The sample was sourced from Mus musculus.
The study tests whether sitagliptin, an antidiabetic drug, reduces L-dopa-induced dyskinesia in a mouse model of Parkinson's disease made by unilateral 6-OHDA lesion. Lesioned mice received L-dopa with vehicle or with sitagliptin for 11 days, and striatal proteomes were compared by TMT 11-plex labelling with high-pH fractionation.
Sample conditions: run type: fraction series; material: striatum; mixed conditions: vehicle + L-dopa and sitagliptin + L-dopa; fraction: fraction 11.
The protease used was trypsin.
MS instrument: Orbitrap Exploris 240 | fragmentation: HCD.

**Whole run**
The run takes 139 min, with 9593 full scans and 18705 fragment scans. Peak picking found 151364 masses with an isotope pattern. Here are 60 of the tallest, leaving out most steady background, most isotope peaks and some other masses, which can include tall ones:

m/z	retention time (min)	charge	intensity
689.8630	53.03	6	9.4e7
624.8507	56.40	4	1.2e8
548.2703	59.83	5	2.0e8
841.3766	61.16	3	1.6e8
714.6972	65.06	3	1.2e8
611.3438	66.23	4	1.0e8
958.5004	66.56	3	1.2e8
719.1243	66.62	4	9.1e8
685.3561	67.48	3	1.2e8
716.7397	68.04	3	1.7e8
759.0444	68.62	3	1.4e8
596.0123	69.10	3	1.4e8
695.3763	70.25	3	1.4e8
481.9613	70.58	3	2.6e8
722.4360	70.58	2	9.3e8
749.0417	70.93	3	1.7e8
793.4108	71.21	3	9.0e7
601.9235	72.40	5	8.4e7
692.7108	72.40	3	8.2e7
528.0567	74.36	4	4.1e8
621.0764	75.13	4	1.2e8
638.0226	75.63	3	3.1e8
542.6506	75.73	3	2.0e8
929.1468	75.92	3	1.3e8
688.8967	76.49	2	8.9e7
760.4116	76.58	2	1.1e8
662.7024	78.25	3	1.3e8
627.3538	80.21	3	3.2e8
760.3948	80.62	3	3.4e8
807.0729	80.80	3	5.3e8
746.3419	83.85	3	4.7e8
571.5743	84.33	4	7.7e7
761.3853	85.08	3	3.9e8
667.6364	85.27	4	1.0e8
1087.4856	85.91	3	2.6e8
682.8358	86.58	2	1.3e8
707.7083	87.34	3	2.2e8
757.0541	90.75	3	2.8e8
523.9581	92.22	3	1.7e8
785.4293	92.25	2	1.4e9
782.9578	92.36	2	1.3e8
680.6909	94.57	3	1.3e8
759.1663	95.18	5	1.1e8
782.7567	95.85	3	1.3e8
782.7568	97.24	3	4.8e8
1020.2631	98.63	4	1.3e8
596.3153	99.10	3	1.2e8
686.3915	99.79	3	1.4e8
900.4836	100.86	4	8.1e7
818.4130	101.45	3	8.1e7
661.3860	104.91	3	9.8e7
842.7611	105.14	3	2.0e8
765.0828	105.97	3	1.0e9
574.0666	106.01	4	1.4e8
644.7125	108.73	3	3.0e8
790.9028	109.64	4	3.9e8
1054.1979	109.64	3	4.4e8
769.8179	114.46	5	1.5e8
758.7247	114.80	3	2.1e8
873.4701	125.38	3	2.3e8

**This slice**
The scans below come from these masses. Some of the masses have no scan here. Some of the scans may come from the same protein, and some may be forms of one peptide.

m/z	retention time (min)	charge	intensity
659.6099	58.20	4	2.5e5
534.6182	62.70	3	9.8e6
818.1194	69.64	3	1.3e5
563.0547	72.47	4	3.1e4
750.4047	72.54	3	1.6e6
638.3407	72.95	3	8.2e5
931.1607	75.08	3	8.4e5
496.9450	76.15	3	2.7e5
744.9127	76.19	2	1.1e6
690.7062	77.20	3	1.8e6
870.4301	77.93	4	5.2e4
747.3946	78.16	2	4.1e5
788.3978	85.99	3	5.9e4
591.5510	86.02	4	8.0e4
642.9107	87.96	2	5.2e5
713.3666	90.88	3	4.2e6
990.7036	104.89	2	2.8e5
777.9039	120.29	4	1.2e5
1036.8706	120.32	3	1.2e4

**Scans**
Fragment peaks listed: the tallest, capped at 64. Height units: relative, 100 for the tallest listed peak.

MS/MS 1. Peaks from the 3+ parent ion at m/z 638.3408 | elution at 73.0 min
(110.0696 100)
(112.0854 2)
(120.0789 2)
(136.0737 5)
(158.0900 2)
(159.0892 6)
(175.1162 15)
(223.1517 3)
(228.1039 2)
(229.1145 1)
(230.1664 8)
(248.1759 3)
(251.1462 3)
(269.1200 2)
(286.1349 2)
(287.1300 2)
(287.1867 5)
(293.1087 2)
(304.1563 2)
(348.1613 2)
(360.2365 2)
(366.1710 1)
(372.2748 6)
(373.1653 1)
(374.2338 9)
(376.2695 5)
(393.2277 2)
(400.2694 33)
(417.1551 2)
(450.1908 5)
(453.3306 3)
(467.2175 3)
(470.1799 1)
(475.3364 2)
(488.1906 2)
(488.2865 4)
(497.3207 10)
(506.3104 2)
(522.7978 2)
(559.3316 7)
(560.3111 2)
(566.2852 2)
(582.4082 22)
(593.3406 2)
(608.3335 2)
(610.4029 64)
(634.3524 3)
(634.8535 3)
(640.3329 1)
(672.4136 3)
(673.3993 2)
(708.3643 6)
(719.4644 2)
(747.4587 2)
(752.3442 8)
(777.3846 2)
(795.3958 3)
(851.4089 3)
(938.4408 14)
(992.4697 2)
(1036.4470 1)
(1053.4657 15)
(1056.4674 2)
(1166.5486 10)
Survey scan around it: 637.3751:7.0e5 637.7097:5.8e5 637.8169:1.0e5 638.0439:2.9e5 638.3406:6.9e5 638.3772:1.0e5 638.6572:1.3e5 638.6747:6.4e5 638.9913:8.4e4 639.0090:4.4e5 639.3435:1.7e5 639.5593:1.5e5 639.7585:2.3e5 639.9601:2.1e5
Peak annotations: [(110.0696, "immonium H"), (112.0854, "immonium R-NH3"), (136.0737, "immonium Y"), (158.0900, "y_1-NH3"), (175.1162, "y_1"), (223.1517, "int. LH-CO"), (229.1145, "int. LD"), (230.1664, "whole tag"), (251.1462, "int. LH"), (286.1349, "int. VDA"), (287.1300, "y_2-NH3"), (287.1867, "b_1"), (293.1087, "int. YE"), (304.1563, "y_2"), (366.1710, "int. HLD"), (372.2748, "a_2"), (373.1653, "int. SVDA"), (374.2338, "b_5²⁺"), (400.2694, "b_2"), (417.1551, "int. DSVD"), (450.1908, "y_3-NH3"), (467.2175, "y_3"), (488.2865, "b_7²⁺"), (497.3207, "b_3"), (522.7978, "b_8-H2O²⁺"), (566.2852, "y_4"), (582.4082, "a_4"), (610.4029, "b_4"), (719.4644, "a_5"), (747.4587, "b_5"), (752.3442, "y_6"), (851.4089, "y_7"), (938.4408, "y_8"), (1036.4470, "y_9-NH3"), (1053.4657, "y_9"), (1166.5486, "y_10")]
Potential peptides:
1. [+229.1629]-GLPLHLDSVDAVYER	99%
Protein: Matrix metalloproteinase-17 (Mmp17, Q9R0S3)

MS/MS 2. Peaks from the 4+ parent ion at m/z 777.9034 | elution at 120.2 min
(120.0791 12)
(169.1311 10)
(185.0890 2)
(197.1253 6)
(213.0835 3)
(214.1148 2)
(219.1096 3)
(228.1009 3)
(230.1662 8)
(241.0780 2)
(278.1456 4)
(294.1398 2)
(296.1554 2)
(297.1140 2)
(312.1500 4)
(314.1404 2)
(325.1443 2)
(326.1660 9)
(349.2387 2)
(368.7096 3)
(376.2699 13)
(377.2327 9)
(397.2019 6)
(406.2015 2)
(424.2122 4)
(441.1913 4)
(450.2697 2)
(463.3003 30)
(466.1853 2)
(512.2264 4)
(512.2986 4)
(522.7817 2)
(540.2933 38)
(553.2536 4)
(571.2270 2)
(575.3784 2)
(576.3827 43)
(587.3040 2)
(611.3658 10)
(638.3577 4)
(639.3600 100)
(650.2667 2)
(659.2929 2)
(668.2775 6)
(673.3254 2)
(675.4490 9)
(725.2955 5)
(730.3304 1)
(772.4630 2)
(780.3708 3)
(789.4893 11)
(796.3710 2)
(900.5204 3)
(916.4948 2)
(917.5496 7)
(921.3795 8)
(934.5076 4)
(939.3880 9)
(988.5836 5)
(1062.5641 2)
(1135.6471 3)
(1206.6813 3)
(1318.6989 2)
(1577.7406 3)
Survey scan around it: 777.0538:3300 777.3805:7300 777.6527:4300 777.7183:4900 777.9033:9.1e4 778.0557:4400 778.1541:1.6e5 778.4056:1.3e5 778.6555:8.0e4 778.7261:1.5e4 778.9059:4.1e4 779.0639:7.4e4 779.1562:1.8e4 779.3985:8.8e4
Peak annotations: [(120.0791, "immonium F"), (169.1311, "int. VP-CO"), (185.0890, "int. DP-CO"), (197.1253, "int. VP"), (213.0835, "int. DP"), (214.1148, "int. NV"), (219.1096, "int. AF"), (230.1662, "whole tag"), (278.1456, "int. PPT-H2O"), (296.1554, "int. PPT"), (312.1500, "int. VDP"), (314.1404, "int. AQN"), (326.1660, "int. PVE"), (349.2387, "a_1"), (376.2699, "y_1"), (377.2327, "b_1"), (397.2019, "int. PVEA"), (424.2122, "int. PPTQ"), (441.1913, "int. DPVE"), (450.2697, "y_6-H2O²⁺"), (463.3003, "y_2"), (512.2986, "a_2"), (540.2933, "b_2"), (553.2536, "int. PPTQE"), (571.2270, "int. PTQED"), (576.3827, "y_3"), (611.3658, "a_3"), (639.3600, "b_3"), (668.2775, "int. PPTQED"), (675.4490, "y_4"), (772.4630, "y_5-NH3"), (789.4893, "y_5"), (900.5204, "y_6-NH3"), (916.4948, "b_6-H2O"), (917.5496, "y_6"), (934.5076, "b_6"), (988.5836, "y_7"), (1062.5641, "b_7"), (1135.6471, "y_8"), (1206.6813, "y_9"), (1318.6989, "y_10-NH3"), (1577.7406, "b_12")]
Potential peptides:
1. [+229.1629]-FYVPPTQEDGVDPVEAFAQNVLSK[+229.1629]	99%
Protein: FACT complex subunit SSRP1 (Ssrp1, Q08943)

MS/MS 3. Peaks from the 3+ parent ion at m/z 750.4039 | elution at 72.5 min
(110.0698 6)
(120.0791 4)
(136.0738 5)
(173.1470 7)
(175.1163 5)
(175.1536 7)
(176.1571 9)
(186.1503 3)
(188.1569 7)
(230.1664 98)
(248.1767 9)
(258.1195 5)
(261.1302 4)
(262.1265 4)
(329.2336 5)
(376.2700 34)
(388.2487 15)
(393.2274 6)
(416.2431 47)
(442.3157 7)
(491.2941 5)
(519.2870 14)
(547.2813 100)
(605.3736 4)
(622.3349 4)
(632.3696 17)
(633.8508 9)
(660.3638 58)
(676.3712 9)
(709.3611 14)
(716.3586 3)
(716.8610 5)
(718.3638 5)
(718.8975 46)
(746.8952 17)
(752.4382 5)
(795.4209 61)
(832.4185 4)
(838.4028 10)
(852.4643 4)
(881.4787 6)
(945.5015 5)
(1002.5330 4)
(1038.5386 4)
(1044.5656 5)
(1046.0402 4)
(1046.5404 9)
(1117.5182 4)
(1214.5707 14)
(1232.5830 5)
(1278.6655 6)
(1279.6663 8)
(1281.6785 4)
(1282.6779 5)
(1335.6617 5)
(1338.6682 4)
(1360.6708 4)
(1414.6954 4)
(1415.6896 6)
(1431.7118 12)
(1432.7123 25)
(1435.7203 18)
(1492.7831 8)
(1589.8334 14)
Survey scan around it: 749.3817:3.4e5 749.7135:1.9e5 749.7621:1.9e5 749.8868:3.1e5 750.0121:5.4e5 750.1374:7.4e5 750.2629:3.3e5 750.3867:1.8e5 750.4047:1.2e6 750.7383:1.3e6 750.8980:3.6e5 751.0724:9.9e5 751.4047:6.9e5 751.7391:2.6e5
Peak annotations: [(230.1664, "whole tag"), (376.2700, "y_1"), (388.2487, "a_1"), (416.2431, "b_1"), (491.2941, "y_2"), (519.2870, "a_2"), (547.2813, "b_2"), (622.3349, "y_3"), (632.3696, "a_3"), (633.8508, "y_7²⁺"), (660.3638, "b_3"), (709.3611, "y_4"), (746.8952, "y_9²⁺"), (752.4382, "int. PPEAK[+229.1629]"), (795.4209, "y_10²⁺"), (838.4028, "y_5"), (881.4787, "int. PPEAK[+229.1629]E"), (1492.7831, "y_9"), (1589.8334, "y_10")]
Potential peptides:
1. [+229.1629]-WMIPPEAK[+229.1629]ESMDK[+229.1629]	99%
Protein: Isocitrate dehydrogenase [NAD] subunit alpha, mitochondrial (Idh3a, Q9D6R2)

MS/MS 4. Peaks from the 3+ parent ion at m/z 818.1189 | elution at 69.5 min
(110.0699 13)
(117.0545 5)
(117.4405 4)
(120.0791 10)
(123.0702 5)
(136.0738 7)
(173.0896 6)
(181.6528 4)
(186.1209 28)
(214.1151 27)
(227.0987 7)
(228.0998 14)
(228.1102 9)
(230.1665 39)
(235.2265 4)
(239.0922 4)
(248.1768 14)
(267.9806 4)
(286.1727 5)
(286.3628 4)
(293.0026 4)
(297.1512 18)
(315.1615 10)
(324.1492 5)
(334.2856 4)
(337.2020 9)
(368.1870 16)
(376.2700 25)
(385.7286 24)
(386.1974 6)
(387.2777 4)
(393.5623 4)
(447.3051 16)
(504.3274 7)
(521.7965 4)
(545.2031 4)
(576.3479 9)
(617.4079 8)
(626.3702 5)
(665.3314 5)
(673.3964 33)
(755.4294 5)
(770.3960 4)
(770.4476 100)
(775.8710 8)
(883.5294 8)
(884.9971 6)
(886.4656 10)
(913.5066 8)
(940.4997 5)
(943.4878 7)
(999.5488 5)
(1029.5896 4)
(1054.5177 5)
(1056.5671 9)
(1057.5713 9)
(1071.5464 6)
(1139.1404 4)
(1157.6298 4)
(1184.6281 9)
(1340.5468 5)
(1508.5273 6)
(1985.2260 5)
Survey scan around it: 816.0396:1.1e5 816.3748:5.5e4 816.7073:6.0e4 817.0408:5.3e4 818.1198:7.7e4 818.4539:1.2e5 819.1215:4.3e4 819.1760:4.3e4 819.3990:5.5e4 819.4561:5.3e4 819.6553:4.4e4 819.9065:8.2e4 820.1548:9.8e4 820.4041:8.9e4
Peak annotations: [(173.0896, "int. TA"), (186.1209, "a_2"), (214.1151, "b_2"), (227.0987, "int. PE"), (230.1665, "whole tag"), (286.1727, "int. TAI"), (297.1512, "b_3-H2O"), (315.1615, "b_3"), (324.1492, "int. PPE"), (337.2020, "y_4²⁺"), (368.1870, "b_4-H2O"), (376.2700, "y_1"), (385.7286, "y_5²⁺"), (386.1974, "b_4"), (447.3051, "y_2"), (576.3479, "y_3"), (673.3964, "y_4"), (755.4294, "int. PGGK[+229.1629]W"), (770.4476, "y_5"), (883.5294, "y_6"), (884.9971, "y_12²⁺"), (886.4656, "int. PGGK[+229.1629]WM"), (913.5066, "y_13²⁺")]
Potential peptides:
1. NVTAIQGPGGK[+229.1629]WMIPPEAK[+229.1629]	99%
Protein: Isocitrate dehydrogenase [NAD] subunit alpha, mitochondrial (Idh3a, Q9D6R2)

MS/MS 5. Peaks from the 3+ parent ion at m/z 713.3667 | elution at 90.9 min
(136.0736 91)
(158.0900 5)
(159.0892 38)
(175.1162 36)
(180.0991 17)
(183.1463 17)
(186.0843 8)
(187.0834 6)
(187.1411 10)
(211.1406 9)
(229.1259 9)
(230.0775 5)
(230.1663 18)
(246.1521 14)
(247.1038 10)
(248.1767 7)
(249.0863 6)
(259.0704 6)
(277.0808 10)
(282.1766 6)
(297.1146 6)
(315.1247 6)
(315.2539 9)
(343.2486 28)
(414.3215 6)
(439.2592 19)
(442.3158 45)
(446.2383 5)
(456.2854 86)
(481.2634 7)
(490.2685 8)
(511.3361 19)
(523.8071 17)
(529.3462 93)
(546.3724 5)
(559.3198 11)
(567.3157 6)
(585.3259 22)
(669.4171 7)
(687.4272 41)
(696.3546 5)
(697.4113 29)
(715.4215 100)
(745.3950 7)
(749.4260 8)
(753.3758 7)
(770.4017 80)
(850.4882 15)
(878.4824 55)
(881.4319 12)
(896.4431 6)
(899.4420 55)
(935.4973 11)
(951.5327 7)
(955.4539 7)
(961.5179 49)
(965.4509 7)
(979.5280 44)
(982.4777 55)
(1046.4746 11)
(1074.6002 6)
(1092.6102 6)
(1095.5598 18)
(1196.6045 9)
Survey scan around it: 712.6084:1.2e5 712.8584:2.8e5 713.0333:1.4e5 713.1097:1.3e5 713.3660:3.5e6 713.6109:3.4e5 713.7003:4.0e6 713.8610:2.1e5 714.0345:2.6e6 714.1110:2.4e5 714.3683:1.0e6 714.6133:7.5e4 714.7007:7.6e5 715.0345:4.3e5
Peak annotations: [(136.0736, "immonium Y"), (158.0900, "y_1-NH3"), (159.0892, "immonium W"), (175.1162, "y_1"), (183.1463, "int. PI-CO"), (186.0843, "int. GQ"), (211.1406, "int. PI"), (229.1259, "y_2-NH3"), (230.1663, "whole tag"), (246.1521, "y_2"), (249.0863, "int. M[+15.9949]E-CO"), (259.0704, "int. M[+15.9949]E-H2O"), (277.0808, "int. M[+15.9949]E"), (282.1766, "int. PIA"), (297.1146, "int. EGQ-H2O"), (315.1247, "int. EGQ"), (315.2539, "a_1"), (343.2486, "b_1"), (414.3215, "a_2"), (439.2592, "y_4-NH3"), (442.3158, "b_2"), (456.2854, "y_4"), (511.3361, "b_3-H2O"), (529.3462, "b_3"), (567.3157, "y_5-H2O"), (585.3259, "y_5"), (687.4272, "a_4"), (696.3546, "y_6-NH3"), (697.4113, "b_4-H2O"), (715.4215, "b_4"), (753.3758, "y_7-NH3"), (770.4017, "y_7"), (850.4882, "a_5"), (878.4824, "b_5"), (881.4319, "y_8-H2O"), (899.4420, "y_8"), (951.5327, "a_6"), (961.5179, "b_6-H2O"), (979.5280, "b_6"), (982.4777, "y_9-CH4SO"), (1046.4746, "y_9"), (1074.6002, "b_7-H2O"), (1092.6102, "b_7"), (1095.5598, "y_10-CH4SO"), (1196.6045, "y_11-CH4SO")]
Potential peptides:
1. [+229.1629]-LVSWYTLM[+15.9949]EGQEPIAR	99%
Protein: Ubiquitin carboxyl-terminal hydrolase 15 (Usp15, Q8R5H1)

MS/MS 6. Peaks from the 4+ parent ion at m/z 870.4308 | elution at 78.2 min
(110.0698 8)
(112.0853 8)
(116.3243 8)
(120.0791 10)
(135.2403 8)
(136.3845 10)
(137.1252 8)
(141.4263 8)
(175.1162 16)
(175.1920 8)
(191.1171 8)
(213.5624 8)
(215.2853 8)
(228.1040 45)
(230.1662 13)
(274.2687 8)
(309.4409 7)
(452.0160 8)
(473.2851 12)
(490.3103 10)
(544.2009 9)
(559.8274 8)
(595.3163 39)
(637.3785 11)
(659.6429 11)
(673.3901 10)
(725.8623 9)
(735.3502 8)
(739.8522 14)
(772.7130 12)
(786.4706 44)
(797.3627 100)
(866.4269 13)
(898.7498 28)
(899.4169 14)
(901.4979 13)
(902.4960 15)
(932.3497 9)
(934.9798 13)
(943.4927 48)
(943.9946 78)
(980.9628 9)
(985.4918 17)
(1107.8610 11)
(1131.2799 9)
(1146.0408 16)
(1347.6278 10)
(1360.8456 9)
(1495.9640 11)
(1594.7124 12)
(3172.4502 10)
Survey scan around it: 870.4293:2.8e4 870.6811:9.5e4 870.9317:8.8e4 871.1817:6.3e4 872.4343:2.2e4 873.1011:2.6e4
Peak annotations: [(112.0853, "immonium R-NH3"), (120.0791, "immonium F"), (175.1162, "y_1"), (230.1662, "whole tag"), (473.2851, "b_4²⁺"), (595.3163, "b_6²⁺"), (673.3901, "y_6"), (739.8522, "b_8²⁺"), (772.7130, "b_15³⁺"), (786.4706, "y_7"), (797.3627, "b_9²⁺"), (901.4979, "y_8"), (902.4960, "y_8+i"), (934.9798, "y_16-NH3²⁺"), (943.4927, "y_16²⁺"), (943.9946, "y_16²⁺+i")]
Potential peptides:
1. [+229.1629]-K[+229.1629]QTEEDC[+57.0215]EDPERQVLFDDIGQSLIR	90%
Protein: Nuclear exosome regulator NRDE2 (Nrde2, Q80XC6)

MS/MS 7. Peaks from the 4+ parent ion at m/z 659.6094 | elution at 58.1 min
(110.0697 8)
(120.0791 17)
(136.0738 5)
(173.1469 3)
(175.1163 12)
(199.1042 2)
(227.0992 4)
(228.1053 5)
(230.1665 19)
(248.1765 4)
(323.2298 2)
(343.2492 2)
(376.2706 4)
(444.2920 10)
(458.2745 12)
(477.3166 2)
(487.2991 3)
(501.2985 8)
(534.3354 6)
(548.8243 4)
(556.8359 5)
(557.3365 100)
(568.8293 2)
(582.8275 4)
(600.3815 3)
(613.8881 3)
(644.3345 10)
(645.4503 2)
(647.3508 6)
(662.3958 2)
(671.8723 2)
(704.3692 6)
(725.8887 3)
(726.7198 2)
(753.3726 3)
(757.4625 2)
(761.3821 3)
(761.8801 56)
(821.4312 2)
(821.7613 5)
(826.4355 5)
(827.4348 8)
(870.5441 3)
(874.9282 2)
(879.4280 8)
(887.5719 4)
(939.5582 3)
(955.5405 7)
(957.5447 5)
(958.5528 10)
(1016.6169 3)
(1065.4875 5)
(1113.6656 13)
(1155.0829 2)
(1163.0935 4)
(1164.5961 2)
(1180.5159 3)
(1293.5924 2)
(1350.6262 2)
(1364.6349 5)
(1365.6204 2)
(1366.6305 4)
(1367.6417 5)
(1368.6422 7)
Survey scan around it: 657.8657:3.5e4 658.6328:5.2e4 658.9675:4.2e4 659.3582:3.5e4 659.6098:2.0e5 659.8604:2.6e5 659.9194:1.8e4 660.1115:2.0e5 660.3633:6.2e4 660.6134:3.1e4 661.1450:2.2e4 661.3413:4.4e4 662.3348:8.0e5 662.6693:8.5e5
Peak annotations: [(136.0738, "immonium Y"), (175.1163, "y_1"), (199.1042, "int. PE-CO"), (227.0992, "int. PE"), (230.1665, "whole tag"), (323.2298, "y_3²⁺"), (343.2492, "b_1"), (444.2920, "y_5²⁺"), (458.2745, "b_2"), (487.2991, "int. EK[+229.1629]"), (501.2985, "b_5²⁺"), (548.8243, "y_7-NH3²⁺"), (557.3365, "y_7²⁺"), (582.8275, "b_6²⁺"), (600.3815, "int. LEK[+229.1629]"), (644.3345, "b_4"), (645.4503, "y_3"), (647.3508, "b_7²⁺"), (671.8723, "y_9²⁺"), (704.3692, "b_8²⁺"), (726.7198, "y_14³⁺"), (753.3726, "b_9-NH3²⁺"), (757.4625, "y_4-NH3"), (761.8801, "b_9²⁺"), (870.5441, "y_5-NH3"), (874.9282, "b_11²⁺"), (887.5719, "y_5"), (939.5582, "int. PELEK[+229.1629]I"), (1016.6169, "y_6"), (1113.6656, "y_7")]
Potential peptides:
1. [+229.1629]-LDADK[+229.1629]YENDPELEK[+229.1629]IR	99%
Protein: Acireductone dioxygenase (Adi1, Q99JT9)

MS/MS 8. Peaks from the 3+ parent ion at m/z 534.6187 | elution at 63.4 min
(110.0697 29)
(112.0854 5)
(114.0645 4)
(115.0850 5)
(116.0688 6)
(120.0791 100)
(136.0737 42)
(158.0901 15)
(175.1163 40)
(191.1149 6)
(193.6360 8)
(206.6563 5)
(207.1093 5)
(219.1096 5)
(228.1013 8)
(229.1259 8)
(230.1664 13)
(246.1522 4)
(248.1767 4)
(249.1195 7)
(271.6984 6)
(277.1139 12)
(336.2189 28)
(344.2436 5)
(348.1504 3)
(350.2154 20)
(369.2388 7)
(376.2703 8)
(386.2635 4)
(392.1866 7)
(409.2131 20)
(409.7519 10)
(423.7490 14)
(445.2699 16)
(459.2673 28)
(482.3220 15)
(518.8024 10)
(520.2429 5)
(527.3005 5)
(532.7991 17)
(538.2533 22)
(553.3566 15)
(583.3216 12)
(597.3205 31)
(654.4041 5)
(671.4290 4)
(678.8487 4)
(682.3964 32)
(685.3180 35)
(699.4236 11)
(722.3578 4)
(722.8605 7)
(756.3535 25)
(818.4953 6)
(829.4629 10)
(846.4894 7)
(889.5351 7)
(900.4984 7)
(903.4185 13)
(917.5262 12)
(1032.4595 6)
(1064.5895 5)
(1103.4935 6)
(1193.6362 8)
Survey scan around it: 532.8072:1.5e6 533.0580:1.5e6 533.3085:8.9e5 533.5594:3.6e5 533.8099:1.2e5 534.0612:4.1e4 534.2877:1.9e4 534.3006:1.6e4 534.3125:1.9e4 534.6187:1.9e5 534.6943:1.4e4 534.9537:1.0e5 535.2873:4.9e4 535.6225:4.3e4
Peak annotations: [(112.0854, "immonium R-NH3"), (120.0791, "immonium F"), (136.0737, "immonium Y"), (158.0901, "y_1-NH3"), (175.1163, "y_1"), (191.1149, "int. FA-CO"), (193.6360, "b_1²⁺"), (219.1096, "int. FA"), (229.1259, "y_2-NH3"), (230.1664, "whole tag"), (246.1522, "y_2"), (249.1195, "int. EF-CO"), (277.1139, "int. EF"), (348.1504, "int. AEF"), (350.2154, "b_4²⁺"), (386.2635, "b_1"), (392.1866, "y_3-NH3"), (409.2131, "y_3"), (423.7490, "b_5²⁺"), (459.2673, "b_6²⁺"), (482.3220, "b_2-NH3"), (520.2429, "y_4-H2O"), (532.7991, "b_7²⁺"), (538.2533, "y_4"), (553.3566, "b_3-NH3"), (597.3205, "b_8²⁺"), (671.4290, "a_4"), (678.8487, "b_9²⁺"), (682.3964, "b_4-NH3"), (685.3180, "y_5"), (699.4236, "b_4"), (756.3535, "y_6"), (818.4953, "a_5"), (829.4629, "b_5-NH3"), (846.4894, "b_5"), (889.5351, "a_6"), (900.4984, "b_6-NH3"), (903.4185, "y_7"), (917.5262, "b_6"), (1032.4595, "y_8"), (1064.5895, "b_7"), (1103.4935, "y_9"), (1193.6362, "b_8")]
Potential peptides:
1. [+229.1629]-RIAEFAFEYAR	99%
Protein: Isocitrate dehydrogenase [NAD] subunit alpha, mitochondrial (Idh3a, Q9D6R2)

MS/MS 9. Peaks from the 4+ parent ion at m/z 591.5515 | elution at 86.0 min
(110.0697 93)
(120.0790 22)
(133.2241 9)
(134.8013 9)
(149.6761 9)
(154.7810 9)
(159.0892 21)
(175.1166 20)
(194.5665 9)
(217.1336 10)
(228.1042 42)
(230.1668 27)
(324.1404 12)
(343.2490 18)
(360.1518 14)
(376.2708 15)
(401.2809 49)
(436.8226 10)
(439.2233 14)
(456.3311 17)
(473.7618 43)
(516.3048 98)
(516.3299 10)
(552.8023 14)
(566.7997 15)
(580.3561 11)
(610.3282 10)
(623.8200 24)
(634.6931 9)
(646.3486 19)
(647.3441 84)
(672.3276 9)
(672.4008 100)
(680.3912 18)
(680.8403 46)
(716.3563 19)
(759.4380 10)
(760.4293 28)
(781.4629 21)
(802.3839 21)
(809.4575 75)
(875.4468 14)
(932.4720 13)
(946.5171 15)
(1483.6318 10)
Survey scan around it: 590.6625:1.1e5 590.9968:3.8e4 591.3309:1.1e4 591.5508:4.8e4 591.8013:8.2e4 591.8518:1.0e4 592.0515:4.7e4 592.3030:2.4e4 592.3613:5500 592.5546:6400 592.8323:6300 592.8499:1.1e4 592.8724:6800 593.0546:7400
Peak annotations: [(110.0697, "immonium H"), (159.0892, "immonium W"), (175.1166, "y_1"), (230.1668, "whole tag"), (324.1404, "int. HW"), (343.2490, "b_1"), (360.1518, "int. DLM"), (401.2809, "y_3"), (456.3311, "b_2"), (473.7618, "b_6²⁺"), (516.3048, "y_4"), (566.7997, "b_7²⁺"), (623.8200, "b_8²⁺"), (647.3441, "y_5"), (672.3276, "b_9-NH3²⁺"), (672.4008, "b_4"), (680.8403, "b_9²⁺"), (716.3563, "b_10²⁺"), (760.4293, "y_6"), (781.4629, "a_5"), (802.3839, "b_12²⁺"), (809.4575, "b_5"), (875.4468, "y_7"), (932.4720, "y_8"), (946.5171, "b_6")]
Potential peptides:
1. [+229.1629]-LITDHHWNNAGDLMDLIR	99%
Protein: Translation initiation factor eIF2B subunit beta (Eif2b2, Q99LD9)

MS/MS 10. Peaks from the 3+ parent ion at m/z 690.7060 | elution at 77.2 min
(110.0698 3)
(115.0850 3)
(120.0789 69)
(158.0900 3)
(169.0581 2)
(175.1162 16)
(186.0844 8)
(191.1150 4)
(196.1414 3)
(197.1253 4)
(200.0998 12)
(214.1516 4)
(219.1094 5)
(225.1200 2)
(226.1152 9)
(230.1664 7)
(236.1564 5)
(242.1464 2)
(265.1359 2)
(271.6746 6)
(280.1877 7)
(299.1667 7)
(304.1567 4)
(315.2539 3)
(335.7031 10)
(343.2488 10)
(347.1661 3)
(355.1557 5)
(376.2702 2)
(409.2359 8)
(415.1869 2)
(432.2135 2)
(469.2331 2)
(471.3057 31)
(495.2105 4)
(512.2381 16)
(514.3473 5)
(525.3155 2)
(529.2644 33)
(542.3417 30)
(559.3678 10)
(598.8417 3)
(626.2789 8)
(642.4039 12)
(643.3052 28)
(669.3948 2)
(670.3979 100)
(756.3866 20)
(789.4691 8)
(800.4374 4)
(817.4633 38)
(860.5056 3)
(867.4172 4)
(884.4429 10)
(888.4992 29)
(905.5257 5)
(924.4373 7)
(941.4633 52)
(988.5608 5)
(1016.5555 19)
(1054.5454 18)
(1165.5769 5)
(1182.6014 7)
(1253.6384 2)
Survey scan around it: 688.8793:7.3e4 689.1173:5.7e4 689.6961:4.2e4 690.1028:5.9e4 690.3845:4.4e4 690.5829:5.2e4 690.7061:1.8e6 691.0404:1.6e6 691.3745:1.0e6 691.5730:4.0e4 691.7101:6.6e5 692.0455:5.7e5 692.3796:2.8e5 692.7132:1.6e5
Peak annotations: [(120.0789, "immonium F"), (158.0900, "y_1-NH3"), (175.1162, "y_1"), (186.0844, "int. GQ"), (191.1150, "int. FA-CO"), (200.0998, "int. QA"), (214.1516, "int. QL-CO"), (219.1094, "int. FA"), (226.1152, "int. PQ"), (230.1664, "whole tag"), (242.1464, "int. QL"), (265.1359, "y_4²⁺"), (299.1667, "int. QLG"), (304.1567, "y_2"), (315.2539, "a_1"), (343.2488, "b_1"), (347.1661, "int. AQF"), (355.1557, "int. PQE"), (415.1869, "y_3-NH3"), (432.2135, "y_3"), (471.3057, "b_2"), (512.2381, "y_4-NH3"), (514.3473, "a_3"), (525.3155, "b_3-NH3"), (529.2644, "y_4"), (542.3417, "b_3"), (626.2789, "y_5-NH3"), (642.4039, "a_4"), (643.3052, "y_5"), (670.3979, "b_4"), (756.3866, "y_6"), (789.4691, "a_5"), (800.4374, "b_5-NH3"), (817.4633, "b_5"), (860.5056, "a_6"), (867.4172, "y_7-NH3"), (884.4429, "y_7"), (888.4992, "b_6"), (924.4373, "y_8-NH3"), (941.4633, "y_8"), (988.5608, "a_7"), (1016.5555, "b_7"), (1054.5454, "y_9"), (1165.5769, "y_10-NH3"), (1182.6014, "y_10"), (1253.6384, "y_11")]
Potential peptides:
1. [+229.1629]-IQAQFAQLGQLNPQER	99%
Protein: Signal transducer and activator of transcription 5A (Stat5a, P42230) (or a close relative)

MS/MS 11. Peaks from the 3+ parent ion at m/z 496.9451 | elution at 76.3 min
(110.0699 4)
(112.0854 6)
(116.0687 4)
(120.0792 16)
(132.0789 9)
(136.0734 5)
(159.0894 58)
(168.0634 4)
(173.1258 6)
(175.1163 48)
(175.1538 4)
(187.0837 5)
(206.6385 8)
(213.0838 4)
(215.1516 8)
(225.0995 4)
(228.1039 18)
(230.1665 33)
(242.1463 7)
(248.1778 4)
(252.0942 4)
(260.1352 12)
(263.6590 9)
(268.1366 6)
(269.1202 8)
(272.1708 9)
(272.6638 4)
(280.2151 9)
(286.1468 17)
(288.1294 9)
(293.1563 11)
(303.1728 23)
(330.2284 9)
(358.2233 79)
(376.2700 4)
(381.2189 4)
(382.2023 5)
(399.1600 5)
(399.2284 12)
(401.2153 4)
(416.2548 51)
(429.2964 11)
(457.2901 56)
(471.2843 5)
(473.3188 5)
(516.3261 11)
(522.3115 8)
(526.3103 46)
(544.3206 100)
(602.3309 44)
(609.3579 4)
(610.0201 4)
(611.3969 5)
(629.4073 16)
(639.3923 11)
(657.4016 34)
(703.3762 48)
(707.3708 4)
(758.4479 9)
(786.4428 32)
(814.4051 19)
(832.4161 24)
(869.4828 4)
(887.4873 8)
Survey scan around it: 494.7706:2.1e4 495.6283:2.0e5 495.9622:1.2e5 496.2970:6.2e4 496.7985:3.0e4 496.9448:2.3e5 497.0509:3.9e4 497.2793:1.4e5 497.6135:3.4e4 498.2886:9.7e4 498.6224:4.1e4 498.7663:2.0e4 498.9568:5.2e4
Peak annotations: [(112.0854, "immonium R-NH3"), (159.0894, "immonium W"), (175.1163, "y_1"), (230.1665, "whole tag"), (242.1463, "int. LQ"), (260.1352, "int. TW-CO"), (286.1468, "y_2-NH3"), (288.1294, "int. TW"), (293.1563, "y_4-NH3²⁺"), (303.1728, "y_2"), (330.2284, "a_1"), (358.2233, "b_1"), (399.2284, "y_3-NH3"), (416.2548, "y_3"), (429.2964, "a_2"), (457.2901, "b_2"), (516.3261, "a_3"), (526.3103, "b_3-H2O"), (544.3206, "b_3"), (602.3309, "y_4"), (629.4073, "a_4"), (639.3923, "b_4-H2O"), (657.4016, "b_4"), (703.3762, "y_5"), (758.4479, "a_5"), (786.4428, "b_5"), (814.4051, "y_6-H2O"), (832.4161, "y_6"), (869.4828, "b_6-H2O"), (887.4873, "b_6")]
Potential peptides:
1. [+229.1629]-QVSLETWLQR	99%
Protein: Signal transducer and activator of transcription 5A (Stat5a, P42230) (or a close relative)

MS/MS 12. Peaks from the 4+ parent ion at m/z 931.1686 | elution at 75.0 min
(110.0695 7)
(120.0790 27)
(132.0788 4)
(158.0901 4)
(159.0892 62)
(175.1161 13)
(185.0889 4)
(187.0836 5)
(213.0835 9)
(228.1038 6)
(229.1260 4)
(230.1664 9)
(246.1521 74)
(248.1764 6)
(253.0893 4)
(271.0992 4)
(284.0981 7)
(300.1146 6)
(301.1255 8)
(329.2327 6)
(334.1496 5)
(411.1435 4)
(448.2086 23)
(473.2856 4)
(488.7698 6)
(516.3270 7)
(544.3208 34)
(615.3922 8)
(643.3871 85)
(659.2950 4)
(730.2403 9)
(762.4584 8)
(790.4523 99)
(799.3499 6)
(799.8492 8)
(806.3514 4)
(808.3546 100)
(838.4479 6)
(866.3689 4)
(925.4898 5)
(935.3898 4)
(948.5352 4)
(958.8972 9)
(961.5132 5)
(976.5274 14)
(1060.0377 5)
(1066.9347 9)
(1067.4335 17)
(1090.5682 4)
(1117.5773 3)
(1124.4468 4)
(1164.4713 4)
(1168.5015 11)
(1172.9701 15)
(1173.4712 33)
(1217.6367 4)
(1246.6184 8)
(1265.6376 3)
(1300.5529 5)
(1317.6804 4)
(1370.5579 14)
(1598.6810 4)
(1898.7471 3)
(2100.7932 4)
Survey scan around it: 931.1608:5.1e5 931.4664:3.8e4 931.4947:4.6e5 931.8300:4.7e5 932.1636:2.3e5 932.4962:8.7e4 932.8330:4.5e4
Peak annotations: [(120.0790, "immonium F"), (158.0901, "y_1-NH3"), (159.0892, "immonium W"), (175.1161, "y_1"), (185.0889, "int. PS"), (213.0835, "int. PD"), (229.1260, "y_2-NH3"), (230.1664, "whole tag"), (246.1521, "y_2"), (300.1146, "int. PDS"), (301.1255, "int. WN"), (329.2327, "b_1"), (334.1496, "int. FW"), (448.2086, "y_4"), (473.2856, "b_3"), (516.3270, "a_4"), (544.3208, "b_4"), (615.3922, "a_5"), (643.3871, "b_5"), (659.2950, "y_12²⁺"), (762.4584, "a_6"), (790.4523, "b_6"), (799.3499, "y_15-H2O²⁺"), (799.8492, "y_15-NH3²⁺"), (806.3514, "y_8"), (808.3546, "y_15²⁺"), (935.3898, "y_9"), (948.5352, "a_7"), (958.8972, "y_18²⁺"), (976.5274, "b_7"), (1066.9347, "y_20²⁺"), (1067.4335, "y_20²⁺+i"), (1090.5682, "b_8"), (1124.4468, "y_21²⁺"), (1172.9701, "y_22²⁺"), (1173.4712, "y_22²⁺+i"), (1246.6184, "b_10-H2O"), (1300.5529, "y_12-NH3"), (1598.6810, "y_15-NH3")]
Potential peptides:
1. [+229.1629]-VSGAVFWNSSLPDSEGEDPSNPERETAADSDAR	99%
Protein: Sulfonylurea receptor-1 (SUR-1, Q9Z2P2)

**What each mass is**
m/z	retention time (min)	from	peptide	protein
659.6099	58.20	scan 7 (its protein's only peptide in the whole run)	[+229.1629]-LDADK[+229.1629]YENDPELEK[+229.1629]IR	Adi1 (rests on one peptide)
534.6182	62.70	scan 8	[+229.1629]-RIAEFAFEYAR	Idh3a
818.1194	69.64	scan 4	NVTAIQGPGGK[+229.1629]WMIPPEAK[+229.1629]	Idh3a
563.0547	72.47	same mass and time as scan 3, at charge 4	[+229.1629]-WMIPPEAK[+229.1629]ESMDK[+229.1629]	Idh3a
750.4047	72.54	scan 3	[+229.1629]-WMIPPEAK[+229.1629]ESMDK[+229.1629]	Idh3a
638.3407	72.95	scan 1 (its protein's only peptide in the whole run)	[+229.1629]-GLPLHLDSVDAVYER	Mmp17 (rests on one peptide)
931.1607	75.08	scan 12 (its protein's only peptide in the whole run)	[+229.1629]-VSGAVFWNSSLPDSEGEDPSNPERETAADSDAR	SUR-1 (rests on one peptide)
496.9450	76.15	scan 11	[+229.1629]-QVSLETWLQR	Stat5a (or a close relative)
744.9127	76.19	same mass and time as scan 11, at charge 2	[+229.1629]-QVSLETWLQR	Stat5a (or a close relative)
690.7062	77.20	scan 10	[+229.1629]-IQAQFAQLGQLNPQER	Stat5a (or a close relative)
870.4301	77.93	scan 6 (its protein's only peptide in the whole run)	[+229.1629]-K[+229.1629]QTEEDC[+57.0215]EDPERQVLFDDIGQSLIR	Nrde2 (rests on one peptide)
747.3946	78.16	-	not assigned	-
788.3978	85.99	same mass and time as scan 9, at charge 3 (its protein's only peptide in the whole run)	[+229.1629]-LITDHHWNNAGDLMDLIR	Eif2b2 (rests on one peptide)
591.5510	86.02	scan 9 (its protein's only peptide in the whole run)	[+229.1629]-LITDHHWNNAGDLMDLIR	Eif2b2 (rests on one peptide)
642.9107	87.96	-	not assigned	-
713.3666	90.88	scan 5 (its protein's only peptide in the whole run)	[+229.1629]-LVSWYTLM[+15.9949]EGQEPIAR	Usp15 (rests on one peptide)
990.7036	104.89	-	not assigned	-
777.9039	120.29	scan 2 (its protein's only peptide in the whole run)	[+229.1629]-FYVPPTQEDGVDPVEAFAQNVLSK[+229.1629]	Ssrp1 (rests on one peptide)
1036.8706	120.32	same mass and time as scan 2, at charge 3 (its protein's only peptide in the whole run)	[+229.1629]-FYVPPTQEDGVDPVEAFAQNVLSK[+229.1629]	Ssrp1 (rests on one peptide)

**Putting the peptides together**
- Scans 3, 4 and 8: 3 peptides of Isocitrate dehydrogenase [NAD] subunit alpha, mitochondrial (Idh3a, Q9D6R2). These scans cover residues 67-90 and 178-188 of its 366 residues.
- Scans 10 and 11: 2 peptides of Signal transducer and activator of transcription 5A (Stat5a, P42230). These scans cover residues 182-197 and 208-217 of its 793 residues. Each could also come from a close relative.